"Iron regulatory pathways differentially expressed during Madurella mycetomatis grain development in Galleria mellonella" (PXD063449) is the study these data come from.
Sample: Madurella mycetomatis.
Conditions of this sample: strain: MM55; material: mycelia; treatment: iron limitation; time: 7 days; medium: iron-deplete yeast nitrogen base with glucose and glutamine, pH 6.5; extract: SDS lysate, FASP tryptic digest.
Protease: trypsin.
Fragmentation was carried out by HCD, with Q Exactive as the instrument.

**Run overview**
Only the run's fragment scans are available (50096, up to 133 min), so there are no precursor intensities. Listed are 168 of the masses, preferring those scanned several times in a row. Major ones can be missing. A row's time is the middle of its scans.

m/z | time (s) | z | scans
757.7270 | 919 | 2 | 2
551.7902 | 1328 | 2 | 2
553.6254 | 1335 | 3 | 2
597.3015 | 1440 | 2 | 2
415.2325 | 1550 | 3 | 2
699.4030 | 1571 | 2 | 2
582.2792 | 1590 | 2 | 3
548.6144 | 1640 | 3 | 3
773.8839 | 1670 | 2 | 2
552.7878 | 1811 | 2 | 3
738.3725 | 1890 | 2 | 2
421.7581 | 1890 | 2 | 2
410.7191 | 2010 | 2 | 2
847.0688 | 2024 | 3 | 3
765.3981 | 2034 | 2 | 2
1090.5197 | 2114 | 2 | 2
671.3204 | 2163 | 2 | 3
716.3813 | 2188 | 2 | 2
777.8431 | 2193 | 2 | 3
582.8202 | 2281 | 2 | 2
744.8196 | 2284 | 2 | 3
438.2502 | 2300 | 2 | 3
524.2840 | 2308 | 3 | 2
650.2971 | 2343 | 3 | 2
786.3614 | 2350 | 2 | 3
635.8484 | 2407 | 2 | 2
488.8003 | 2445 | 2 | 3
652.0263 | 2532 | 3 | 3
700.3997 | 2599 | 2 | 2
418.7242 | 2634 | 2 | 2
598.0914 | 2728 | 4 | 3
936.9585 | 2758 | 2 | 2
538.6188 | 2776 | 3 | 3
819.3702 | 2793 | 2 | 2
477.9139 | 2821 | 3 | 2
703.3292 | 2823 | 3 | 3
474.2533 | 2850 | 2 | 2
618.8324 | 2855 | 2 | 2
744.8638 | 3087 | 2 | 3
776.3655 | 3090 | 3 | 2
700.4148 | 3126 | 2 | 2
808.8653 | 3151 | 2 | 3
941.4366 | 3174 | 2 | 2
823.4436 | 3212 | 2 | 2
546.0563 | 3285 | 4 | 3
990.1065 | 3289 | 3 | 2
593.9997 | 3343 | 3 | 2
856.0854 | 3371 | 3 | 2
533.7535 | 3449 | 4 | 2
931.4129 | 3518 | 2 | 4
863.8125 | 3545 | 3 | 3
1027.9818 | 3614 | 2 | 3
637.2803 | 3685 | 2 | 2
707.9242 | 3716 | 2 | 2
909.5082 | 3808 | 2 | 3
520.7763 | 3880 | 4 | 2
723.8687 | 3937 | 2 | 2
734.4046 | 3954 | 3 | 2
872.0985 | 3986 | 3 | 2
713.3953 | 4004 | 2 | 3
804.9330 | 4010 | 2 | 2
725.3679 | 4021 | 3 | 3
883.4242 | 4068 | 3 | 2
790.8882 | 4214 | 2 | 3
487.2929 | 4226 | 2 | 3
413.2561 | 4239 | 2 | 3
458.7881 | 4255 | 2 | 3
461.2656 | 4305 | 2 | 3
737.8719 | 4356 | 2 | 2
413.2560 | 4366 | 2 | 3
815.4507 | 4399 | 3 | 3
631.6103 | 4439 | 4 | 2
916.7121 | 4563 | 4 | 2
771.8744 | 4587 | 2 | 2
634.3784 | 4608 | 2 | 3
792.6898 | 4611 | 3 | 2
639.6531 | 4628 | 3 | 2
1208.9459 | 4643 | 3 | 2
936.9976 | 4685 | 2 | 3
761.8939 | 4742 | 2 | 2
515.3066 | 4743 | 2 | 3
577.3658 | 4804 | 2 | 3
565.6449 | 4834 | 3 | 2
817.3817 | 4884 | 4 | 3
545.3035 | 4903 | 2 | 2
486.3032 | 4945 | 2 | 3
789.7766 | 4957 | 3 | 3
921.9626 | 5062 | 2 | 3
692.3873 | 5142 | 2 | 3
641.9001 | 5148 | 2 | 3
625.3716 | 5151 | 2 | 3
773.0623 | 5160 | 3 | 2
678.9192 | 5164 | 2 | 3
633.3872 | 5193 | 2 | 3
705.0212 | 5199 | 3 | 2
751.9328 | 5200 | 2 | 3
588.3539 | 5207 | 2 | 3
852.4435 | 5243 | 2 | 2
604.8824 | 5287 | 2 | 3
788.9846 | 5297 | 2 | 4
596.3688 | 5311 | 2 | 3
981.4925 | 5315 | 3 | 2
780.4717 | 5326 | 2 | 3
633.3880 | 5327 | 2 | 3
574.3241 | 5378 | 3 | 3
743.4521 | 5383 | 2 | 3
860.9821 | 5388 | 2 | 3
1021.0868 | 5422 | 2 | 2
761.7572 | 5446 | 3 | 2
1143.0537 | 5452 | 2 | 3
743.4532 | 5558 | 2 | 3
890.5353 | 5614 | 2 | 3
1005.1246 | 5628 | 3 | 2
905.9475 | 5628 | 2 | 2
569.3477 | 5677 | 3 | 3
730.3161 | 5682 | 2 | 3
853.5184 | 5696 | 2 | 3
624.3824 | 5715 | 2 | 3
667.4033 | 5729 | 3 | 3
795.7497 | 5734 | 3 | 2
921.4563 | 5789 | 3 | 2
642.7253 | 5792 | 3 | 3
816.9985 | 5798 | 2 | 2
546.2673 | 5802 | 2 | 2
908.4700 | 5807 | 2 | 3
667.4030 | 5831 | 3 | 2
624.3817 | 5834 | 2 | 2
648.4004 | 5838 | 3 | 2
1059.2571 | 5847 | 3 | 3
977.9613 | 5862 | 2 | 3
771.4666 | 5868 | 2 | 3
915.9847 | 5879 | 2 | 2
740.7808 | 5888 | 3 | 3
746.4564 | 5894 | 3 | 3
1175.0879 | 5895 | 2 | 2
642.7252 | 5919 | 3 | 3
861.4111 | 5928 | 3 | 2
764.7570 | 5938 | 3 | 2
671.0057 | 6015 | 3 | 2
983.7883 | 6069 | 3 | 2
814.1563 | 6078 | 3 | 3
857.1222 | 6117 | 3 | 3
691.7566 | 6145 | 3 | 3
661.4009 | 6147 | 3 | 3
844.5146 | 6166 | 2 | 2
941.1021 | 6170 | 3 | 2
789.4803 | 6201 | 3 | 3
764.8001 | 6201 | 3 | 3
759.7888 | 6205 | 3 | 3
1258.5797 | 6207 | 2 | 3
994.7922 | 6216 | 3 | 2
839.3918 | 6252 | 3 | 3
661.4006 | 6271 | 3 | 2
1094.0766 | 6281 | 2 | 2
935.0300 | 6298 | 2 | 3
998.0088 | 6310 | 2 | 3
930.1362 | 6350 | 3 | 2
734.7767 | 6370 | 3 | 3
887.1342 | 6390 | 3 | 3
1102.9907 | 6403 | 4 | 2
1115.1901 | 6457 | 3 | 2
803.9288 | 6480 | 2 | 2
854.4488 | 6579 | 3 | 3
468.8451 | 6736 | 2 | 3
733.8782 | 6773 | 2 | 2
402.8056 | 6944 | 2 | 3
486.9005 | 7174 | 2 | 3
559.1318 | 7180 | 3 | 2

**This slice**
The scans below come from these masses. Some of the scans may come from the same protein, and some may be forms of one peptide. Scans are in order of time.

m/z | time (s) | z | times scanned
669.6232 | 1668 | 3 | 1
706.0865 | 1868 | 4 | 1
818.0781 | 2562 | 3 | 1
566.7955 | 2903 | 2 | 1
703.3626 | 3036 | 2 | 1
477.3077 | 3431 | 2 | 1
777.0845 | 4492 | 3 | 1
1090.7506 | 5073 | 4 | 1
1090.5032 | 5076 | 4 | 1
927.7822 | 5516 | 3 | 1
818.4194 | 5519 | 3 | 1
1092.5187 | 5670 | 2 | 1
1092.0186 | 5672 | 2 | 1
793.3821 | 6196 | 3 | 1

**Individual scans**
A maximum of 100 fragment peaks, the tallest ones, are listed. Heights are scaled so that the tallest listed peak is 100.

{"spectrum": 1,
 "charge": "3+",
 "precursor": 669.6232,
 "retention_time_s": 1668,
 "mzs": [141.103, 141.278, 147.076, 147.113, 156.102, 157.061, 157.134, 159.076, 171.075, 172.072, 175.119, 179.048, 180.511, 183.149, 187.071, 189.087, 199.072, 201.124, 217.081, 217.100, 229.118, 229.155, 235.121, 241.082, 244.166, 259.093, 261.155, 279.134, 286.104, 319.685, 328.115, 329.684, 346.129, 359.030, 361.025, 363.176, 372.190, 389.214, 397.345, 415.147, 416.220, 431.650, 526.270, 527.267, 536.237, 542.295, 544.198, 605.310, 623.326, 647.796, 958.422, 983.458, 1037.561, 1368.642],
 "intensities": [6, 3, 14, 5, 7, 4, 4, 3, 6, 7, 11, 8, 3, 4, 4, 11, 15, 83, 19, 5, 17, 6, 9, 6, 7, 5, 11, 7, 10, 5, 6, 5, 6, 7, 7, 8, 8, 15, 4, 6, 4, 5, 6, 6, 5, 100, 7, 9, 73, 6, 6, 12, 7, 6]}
Explained peaks:
147.113: y1 +K
261.155: y3 +GG
389.214: y4 +Q
526.270: y5 +H
623.326: y6 +P
983.458: y10
229.118: b2 +DI
372.190: y4-NH3
201.124: a2
363.176: internal PHQ
Leading candidate: DIFSESEESSSADPHQGGK, probability 0.90
Protein: Myosin tail region-interacting protein MTI1 (MMYC01_208572, A0A175W198)

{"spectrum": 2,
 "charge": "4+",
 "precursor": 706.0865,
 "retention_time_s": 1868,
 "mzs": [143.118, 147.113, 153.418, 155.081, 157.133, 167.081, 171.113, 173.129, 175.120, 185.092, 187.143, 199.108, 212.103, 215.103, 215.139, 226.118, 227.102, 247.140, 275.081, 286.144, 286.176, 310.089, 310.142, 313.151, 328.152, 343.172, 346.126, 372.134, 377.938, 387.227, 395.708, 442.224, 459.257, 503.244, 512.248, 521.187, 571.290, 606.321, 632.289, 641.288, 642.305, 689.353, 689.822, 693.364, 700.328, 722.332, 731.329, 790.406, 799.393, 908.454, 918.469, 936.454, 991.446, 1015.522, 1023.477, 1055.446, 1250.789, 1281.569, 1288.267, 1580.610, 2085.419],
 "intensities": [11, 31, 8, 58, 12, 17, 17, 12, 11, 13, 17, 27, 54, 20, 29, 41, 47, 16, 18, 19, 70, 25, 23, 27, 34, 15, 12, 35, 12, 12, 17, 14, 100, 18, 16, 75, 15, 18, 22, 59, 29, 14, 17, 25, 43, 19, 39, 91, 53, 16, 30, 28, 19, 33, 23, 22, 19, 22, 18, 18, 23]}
Explained peaks:
147.113: y1 +K
459.257: y4 +PNT
606.321: y5 +F
693.364: y6 +S
790.406: y7 +P
395.708: y7^2+
918.469: y9 +GA
1015.522: y10 +P
343.172: b3 +ARD
571.290: b5 +EV
286.144: b5^2+
700.328: b6 +E
799.393: b7 +V
936.454: b8 +H
1023.477: b9 +S
512.248: b9^2+
1281.569: b11 +EE
641.288: b11^2+
689.822: b12^2+ +P
442.224: y4-NH3
503.244: b9-H2O^2+
632.289: b11-H2O^2+
731.329: b13-H2O^2+
908.454: a8
155.081: internal PG
167.081: internal PS-H2O
171.113: internal PT-CO
185.092: internal PS
199.108: internal PT
212.103: internal PN
226.118: internal PGA
227.102: internal EP
310.142: internal EPT-H2O
313.151: internal PNT
328.152: internal EPT
346.126: internal SEE
Leading candidate: ARDEVEVHSEEPTPETPGAPSFPNTK, probability 0.99
Protein: Inner nuclear membrane protein SRC1 (MMYC01_208154, A0A175VZW1)

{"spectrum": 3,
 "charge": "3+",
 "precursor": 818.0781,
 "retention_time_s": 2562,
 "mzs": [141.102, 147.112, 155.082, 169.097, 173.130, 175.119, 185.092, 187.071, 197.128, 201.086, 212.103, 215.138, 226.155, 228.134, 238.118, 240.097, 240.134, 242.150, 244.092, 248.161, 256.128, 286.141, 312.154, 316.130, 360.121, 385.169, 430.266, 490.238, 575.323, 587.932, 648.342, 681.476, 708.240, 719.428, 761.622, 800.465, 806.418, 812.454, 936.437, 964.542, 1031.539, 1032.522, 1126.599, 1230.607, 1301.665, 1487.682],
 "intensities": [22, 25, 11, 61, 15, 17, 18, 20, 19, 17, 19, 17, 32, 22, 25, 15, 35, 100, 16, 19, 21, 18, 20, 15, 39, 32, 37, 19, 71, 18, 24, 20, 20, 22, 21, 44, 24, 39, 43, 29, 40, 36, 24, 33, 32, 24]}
Explained peaks:
147.112: y1 +K
575.323: y5
800.465: y7 +PK
1230.607: y11
1301.665: y12 +A
1487.682: y14 +GE
936.437: y18^2+
242.150: b3 +AGL
238.118: internal APS-H2O
240.134: internal PAA
256.128: internal APS
316.130: internal PMS
385.169: internal PSAE
Leading candidate: AGLVPAAPSAEGEAGEDEPKPMSLK with an M+1 precursor, probability 0.90
Protein: Myosin tail region-interacting protein MTI1 (MMYC01_208572, A0A175W198)

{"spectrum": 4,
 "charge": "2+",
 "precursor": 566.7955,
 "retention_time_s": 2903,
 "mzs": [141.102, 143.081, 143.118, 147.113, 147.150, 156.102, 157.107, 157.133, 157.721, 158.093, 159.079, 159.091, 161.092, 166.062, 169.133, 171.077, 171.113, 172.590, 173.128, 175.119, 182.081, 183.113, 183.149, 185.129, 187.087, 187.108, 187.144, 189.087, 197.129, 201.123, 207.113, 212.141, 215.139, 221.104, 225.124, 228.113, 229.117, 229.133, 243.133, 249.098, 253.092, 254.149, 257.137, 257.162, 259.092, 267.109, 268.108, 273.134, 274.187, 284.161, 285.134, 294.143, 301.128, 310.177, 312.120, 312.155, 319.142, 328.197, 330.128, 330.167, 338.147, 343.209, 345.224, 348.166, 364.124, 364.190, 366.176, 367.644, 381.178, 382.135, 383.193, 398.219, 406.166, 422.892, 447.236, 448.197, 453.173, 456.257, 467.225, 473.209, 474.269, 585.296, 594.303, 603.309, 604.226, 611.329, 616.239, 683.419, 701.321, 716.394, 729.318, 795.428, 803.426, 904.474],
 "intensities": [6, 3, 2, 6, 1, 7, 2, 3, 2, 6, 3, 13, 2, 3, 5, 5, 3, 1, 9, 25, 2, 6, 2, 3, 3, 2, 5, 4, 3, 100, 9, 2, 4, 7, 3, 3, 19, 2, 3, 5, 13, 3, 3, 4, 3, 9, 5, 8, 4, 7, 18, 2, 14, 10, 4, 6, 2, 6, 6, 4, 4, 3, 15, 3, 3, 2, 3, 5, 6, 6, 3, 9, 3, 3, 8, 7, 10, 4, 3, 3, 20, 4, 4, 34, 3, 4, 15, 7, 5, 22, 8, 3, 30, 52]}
Explained peaks:
175.119: y1 +R
274.187: y2 +V
345.224: y3 +A
474.269: y4 +E
603.309: y5 +E
716.394: y6 +I
803.426: y7 +S
904.474: y8 +T
229.117: b2 +DI
330.167: b3 +T
157.107: y1-H2O
158.093: y1-NH3
257.162: y2-NH3
328.197: y3-NH3
456.257: y4-H2O
585.296: y5-H2O
312.155: b3-H2O
201.123: a2
143.118: internal AV-CO
161.092: internal TS-CO
171.077: internal TS-H2O
171.113: internal AV
187.144: internal IT-CO
189.087: internal TS
197.129: internal IT-H2O
215.139: internal IT
225.124: internal IE-H2O
243.133: internal IE
259.092: internal EE
312.120: internal EEA-H2O
330.128: internal EEA
Leading candidate: DITSIEEAVR, probability 0.99
Protein: Pre-mRNA-splicing factor sap61 (MMYC01_209437, A0A175VSB5)

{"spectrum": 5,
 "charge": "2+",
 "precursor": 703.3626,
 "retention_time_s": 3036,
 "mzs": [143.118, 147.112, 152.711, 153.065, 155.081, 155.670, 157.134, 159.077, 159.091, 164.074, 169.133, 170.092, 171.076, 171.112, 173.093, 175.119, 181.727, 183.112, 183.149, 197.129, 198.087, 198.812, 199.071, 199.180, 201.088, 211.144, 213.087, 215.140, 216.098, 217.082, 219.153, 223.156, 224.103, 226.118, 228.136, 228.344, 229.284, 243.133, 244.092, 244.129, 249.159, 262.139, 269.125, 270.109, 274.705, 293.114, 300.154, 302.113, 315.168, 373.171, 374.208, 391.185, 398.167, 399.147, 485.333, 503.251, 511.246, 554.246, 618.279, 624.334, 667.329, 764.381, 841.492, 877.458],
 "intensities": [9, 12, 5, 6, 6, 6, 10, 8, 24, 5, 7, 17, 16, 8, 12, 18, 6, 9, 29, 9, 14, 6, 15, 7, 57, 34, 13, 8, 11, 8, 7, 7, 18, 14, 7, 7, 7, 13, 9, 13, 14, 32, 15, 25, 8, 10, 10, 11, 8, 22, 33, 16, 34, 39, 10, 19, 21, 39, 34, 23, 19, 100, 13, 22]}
Explained peaks:
147.112: y1 +K
262.139: y2 +D
391.185: y3 +E
554.246: y4 +Y
667.329: y5 +L
764.381: y6 +P
877.458: y7 +L
216.098: b2 +QS
244.129: y2-H2O
373.171: y3-H2O
198.087: b2-H2O
199.071: b2-NH3
269.125: b3-H2O
270.109: b3-NH3
398.167: b4-H2O
399.147: b4-NH3
511.246: b5-H2O
624.334: b6-H2O
159.077: internal SA
173.093: internal AE-CO
183.149: internal LP-CO
201.088: internal AE
211.144: internal LP
215.140: internal EL-CO
243.133: internal EL
293.114: internal YE
374.208: internal PLY
503.251: internal PLYE
618.279: internal PLYED
Leading candidate: QSAELLPLYEDK, probability 0.99
Protein: Pre-mRNA-splicing factor sap61 (MMYC01_209437, A0A175VSB5)

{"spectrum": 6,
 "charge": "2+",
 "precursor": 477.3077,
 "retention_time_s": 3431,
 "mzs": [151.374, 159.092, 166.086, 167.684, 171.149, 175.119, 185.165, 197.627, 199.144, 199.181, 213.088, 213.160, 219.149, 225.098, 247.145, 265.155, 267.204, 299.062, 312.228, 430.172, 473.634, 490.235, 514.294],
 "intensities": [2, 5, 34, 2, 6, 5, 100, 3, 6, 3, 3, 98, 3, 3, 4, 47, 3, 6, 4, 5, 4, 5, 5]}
Explained peaks: no assignments
Leading candidate: no peptide assigned

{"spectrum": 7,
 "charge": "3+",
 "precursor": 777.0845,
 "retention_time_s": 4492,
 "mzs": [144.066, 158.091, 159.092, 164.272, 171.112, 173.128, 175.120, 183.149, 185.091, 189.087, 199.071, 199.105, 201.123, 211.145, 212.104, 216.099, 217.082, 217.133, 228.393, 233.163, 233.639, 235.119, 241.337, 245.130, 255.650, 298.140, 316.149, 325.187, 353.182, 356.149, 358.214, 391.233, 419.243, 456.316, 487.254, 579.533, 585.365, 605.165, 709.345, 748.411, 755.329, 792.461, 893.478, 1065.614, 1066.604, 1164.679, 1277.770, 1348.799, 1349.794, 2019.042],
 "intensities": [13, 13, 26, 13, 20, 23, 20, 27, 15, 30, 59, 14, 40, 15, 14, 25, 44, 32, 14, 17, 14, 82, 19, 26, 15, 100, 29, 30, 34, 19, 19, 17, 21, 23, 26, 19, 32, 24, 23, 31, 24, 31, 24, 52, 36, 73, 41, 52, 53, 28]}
Explained peaks:
391.233: y3 +PFK
1065.614: y8
1164.679: y9 +V
1277.770: y10 +L
1348.799: y11 +A
217.082: b2 +DT
316.149: b3 +V
199.071: b2-H2O
298.140: b3-H2O
189.087: a2
419.243: internal PHAL
1349.794: y11 M+1
Leading candidate: DTVVGDGTPHALVYELLRPFK with an M+2 precursor, probability 0.90
Protein: Myosin tail region-interacting protein MTI1 (MMYC01_208572, A0A175W198)

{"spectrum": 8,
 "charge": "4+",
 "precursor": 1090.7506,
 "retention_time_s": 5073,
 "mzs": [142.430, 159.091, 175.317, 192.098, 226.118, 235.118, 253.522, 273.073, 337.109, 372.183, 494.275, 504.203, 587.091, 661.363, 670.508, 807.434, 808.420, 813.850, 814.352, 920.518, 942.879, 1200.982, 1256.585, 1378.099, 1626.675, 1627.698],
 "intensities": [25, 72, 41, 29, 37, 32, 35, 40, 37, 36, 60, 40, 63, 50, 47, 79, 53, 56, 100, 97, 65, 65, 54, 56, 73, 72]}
Explained peaks:
494.275: y4
1626.675: y13
813.850: y13^2+
807.434: b7
920.518: b8 +I
661.363: b6-H2O
159.091: imm. W
814.352: y13^2+ M+1
Leading candidate: LDIHSIQIPDWINTALEPQC(+57.02)EPC(+57.02)PPHAYC(+57.02)YEDFTAR with an M+3 precursor, probability 0.50; or LDIHSIQIPDWIN(+0.98)TALEPQC(+57.02)EPC(+57.02)PPHAYC(+57.02)YEDFTAR with an M+2 precursor, probability 0.10
Deamidation and a 13C precursor both add about 1 Da.
Protein: Inner nuclear membrane protein SRC1 (MMYC01_208154, A0A175VZW1), if the peptide is right

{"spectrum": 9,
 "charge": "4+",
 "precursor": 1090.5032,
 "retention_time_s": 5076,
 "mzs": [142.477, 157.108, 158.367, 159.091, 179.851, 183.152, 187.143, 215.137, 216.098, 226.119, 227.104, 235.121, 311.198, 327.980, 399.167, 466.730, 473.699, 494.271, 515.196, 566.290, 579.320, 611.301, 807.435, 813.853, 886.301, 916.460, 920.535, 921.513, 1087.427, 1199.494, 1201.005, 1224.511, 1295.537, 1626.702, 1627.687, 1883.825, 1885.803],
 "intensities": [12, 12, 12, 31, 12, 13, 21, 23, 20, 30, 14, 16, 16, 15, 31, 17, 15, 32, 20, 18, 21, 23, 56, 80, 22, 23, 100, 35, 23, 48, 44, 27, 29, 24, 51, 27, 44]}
Explained peaks:
494.271: y4
1224.511: y9
1295.537: y10 +A
1626.702: y13 +PPH
813.853: y13^2+
1199.494: y19^2+
566.290: b5
807.435: b7 +IQ
920.535: b8 +I
157.108: y1-H2O
216.098: internal NT
226.119: internal PQ
227.104: internal EP
235.121: internal PH
399.167: internal PDW
515.196: internal EPQC(+57.02)
159.091: imm. W
Leading candidate: LDIHSIQIPDWINTALEPQC(+57.02)EPC(+57.02)PPHAYC(+57.02)YEDFTAR with an M+2 precursor, probability 0.60
Protein: Inner nuclear membrane protein SRC1 (MMYC01_208154, A0A175VZW1), if the peptide is right

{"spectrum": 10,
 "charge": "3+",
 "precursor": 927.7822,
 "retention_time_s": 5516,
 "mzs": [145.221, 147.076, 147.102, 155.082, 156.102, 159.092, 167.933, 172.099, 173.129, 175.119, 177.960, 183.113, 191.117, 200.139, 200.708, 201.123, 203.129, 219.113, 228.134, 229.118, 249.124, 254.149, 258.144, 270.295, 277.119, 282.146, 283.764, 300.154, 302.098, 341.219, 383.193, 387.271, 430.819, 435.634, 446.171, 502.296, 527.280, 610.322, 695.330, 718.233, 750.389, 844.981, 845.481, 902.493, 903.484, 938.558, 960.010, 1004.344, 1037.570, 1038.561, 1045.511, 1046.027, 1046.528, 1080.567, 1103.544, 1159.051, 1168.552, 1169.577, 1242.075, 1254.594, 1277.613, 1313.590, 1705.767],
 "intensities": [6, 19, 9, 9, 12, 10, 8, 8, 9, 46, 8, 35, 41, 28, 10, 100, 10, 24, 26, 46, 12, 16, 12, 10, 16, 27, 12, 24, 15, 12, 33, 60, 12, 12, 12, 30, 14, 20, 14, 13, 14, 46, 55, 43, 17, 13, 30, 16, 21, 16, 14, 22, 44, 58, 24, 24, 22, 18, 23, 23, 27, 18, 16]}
Explained peaks:
175.119: y1 +R
387.271: y3 +VL
502.296: y4 +D
844.981: y14^2+
902.493: y15^2+ +D
960.010: y16^2+ +D
1046.027: y18^2+ +GD
1103.544: y19^2+ +D
229.118: b2 +EV
300.154: b3 +A
1080.567: y9-NH3
1159.051: y20-H2O^2+
282.146: b3-H2O
201.123: a2
191.117: internal AF-CO
200.139: internal NL-CO
219.113: internal AF
228.134: internal NL
249.124: internal FE-CO
277.119: internal FE
302.098: internal EDG
845.481: y14^2+ M+1
1046.528: y18^2+ M+1
Leading candidate: EVAFEDGDDDAFLFLPNLRDDVLR, probability 0.90
Protein: Inner nuclear membrane protein SRC1 (MMYC01_208154, A0A175VZW1)

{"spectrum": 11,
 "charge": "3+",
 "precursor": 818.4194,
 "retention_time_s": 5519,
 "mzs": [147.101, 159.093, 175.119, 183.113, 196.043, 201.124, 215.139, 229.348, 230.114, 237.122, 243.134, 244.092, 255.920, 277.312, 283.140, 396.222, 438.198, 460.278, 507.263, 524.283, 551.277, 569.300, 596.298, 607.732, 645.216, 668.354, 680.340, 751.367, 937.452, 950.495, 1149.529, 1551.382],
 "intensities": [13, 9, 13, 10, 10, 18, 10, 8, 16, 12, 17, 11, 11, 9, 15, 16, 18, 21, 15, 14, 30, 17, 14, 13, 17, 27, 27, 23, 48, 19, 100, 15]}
Explained peaks:
175.119: y1 +R
680.340: y6
751.367: y7 +A
937.452: y8 +W
1149.529: y10 +PD
569.300: b5
668.354: b6 +V
950.495: b9 +PAN
438.198: b4-H2O
551.277: b5-H2O
230.114: internal TQ
283.140: internal PAN
396.222: internal PANI
524.283: internal PANIQ
159.093: imm. W
Leading candidate: EPTQLVPANIQIPDWAAEFASR, probability 0.90
Protein: Inner nuclear membrane protein SRC1 (MMYC01_208154, A0A175VZW1)

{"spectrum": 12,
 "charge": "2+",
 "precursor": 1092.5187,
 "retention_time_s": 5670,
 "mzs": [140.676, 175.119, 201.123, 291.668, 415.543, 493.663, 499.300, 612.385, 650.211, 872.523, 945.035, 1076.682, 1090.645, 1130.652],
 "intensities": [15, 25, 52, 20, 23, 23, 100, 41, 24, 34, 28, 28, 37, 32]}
Explained peaks:
175.119: y1 +R
499.300: y4 +PNL
612.385: y5 +L
1090.645: y9
201.123: a2
Leading candidate: EVAFEDGDDDAFLFLPNLR with an M+1 precursor, probability 0.90
Protein: Inner nuclear membrane protein SRC1 (MMYC01_208154, A0A175VZW1)

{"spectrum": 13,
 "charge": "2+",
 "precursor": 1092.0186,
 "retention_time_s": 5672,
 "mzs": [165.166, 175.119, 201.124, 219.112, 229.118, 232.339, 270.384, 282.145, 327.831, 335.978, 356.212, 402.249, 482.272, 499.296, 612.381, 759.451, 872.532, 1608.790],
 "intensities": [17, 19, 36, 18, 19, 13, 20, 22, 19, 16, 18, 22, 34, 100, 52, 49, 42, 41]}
Explained peaks:
175.119: y1 +R
402.249: y3 +NL
499.296: y4 +P
612.381: y5 +L
759.451: y6 +F
872.532: y7 +L
229.118: b2 +EV
482.272: y4-NH3
282.145: b3-H2O
201.124: a2
219.112: internal AF
Leading candidate: EVAFEDGDDDAFLFLPNLR, probability 0.90
Protein: Inner nuclear membrane protein SRC1 (MMYC01_208154, A0A175VZW1)

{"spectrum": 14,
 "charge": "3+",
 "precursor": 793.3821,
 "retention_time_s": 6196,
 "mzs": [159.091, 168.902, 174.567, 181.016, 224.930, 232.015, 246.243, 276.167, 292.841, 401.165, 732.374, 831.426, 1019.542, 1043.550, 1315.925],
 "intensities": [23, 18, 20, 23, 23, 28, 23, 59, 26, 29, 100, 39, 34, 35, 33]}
Explained peaks:
276.167: y2 +TR
732.374: y6
831.426: y7 +V
401.165: b4
Leading candidate: (+42.01)-ATDAATGFPC(+57.02)ALTLDVPFPDTR, probability 0.60
Protein: EKC/KEOPS complex subunit LAGE3 (MMYC01_204320, A0A175W9E1), if the peptide is right

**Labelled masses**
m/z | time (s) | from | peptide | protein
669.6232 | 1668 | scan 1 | DIFSESEESSSADPHQGGK | Myosin tail region-interacting protein MTI1 (A0A175W198)
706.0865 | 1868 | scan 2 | ARDEVEVHSEEPTPETPGAPSFPNTK | Inner nuclear membrane protein SRC1 (A0A175VZW1)
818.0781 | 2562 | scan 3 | AGLVPAAPSAEGEAGEDEPKPMSLK with an M+1 precursor | Myosin tail region-interacting protein MTI1 (A0A175W198)
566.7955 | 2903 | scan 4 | DITSIEEAVR | Pre-mRNA-splicing factor sap61 (A0A175VSB5)
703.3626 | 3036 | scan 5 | QSAELLPLYEDK | Pre-mRNA-splicing factor sap61 (A0A175VSB5)
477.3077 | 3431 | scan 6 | unknown | -
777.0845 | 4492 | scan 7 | DTVVGDGTPHALVYELLRPFK with an M+2 precursor | Myosin tail region-interacting protein MTI1 (A0A175W198)
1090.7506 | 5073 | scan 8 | LDIHSIQIPDWINTALEPQC(+57.02)EPC(+57.02)PPHAYC(+57.02)YEDFTAR with an M+3 precursor (only a guess) | Inner nuclear membrane protein SRC1 (A0A175VZW1), if the peptide is right
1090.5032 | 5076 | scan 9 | LDIHSIQIPDWINTALEPQC(+57.02)EPC(+57.02)PPHAYC(+57.02)YEDFTAR with an M+2 precursor (uncertain) | Inner nuclear membrane protein SRC1 (A0A175VZW1), if the peptide is right
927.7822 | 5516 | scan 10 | EVAFEDGDDDAFLFLPNLRDDVLR | Inner nuclear membrane protein SRC1 (A0A175VZW1)
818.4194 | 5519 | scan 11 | EPTQLVPANIQIPDWAAEFASR | Inner nuclear membrane protein SRC1 (A0A175VZW1)
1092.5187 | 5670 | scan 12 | EVAFEDGDDDAFLFLPNLR with an M+1 precursor | Inner nuclear membrane protein SRC1 (A0A175VZW1)
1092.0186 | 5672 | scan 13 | EVAFEDGDDDAFLFLPNLR | Inner nuclear membrane protein SRC1 (A0A175VZW1)
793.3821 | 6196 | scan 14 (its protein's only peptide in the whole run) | (+42.01)-ATDAATGFPC(+57.02)ALTLDVPFPDTR (uncertain) | EKC/KEOPS complex subunit LAGE3 (A0A175W9E1), if the peptide is right (rests on one peptide)

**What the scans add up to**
- Scans 1, 3 and 7: 3 peptides of Myosin tail region-interacting protein MTI1 (MMYC01_208572, A0A175W198). These scans cover residues 263-287, 927-945 and 1014-1034 of its 1158 residues.
- Scans 2, 10, 11, 12 and 13: 4 peptides of Inner nuclear membrane protein SRC1 (MMYC01_208154, A0A175VZW1). These scans cover residues 347-368, 509-534 and 607-630 of its 735 residues. Scans 8 and 9 may belong here too.
- Scans 4 and 5: 2 peptides of Pre-mRNA-splicing factor sap61 (MMYC01_209437, A0A175VSB5). These scans cover residues 51-62 and 447-456 of its 500 residues.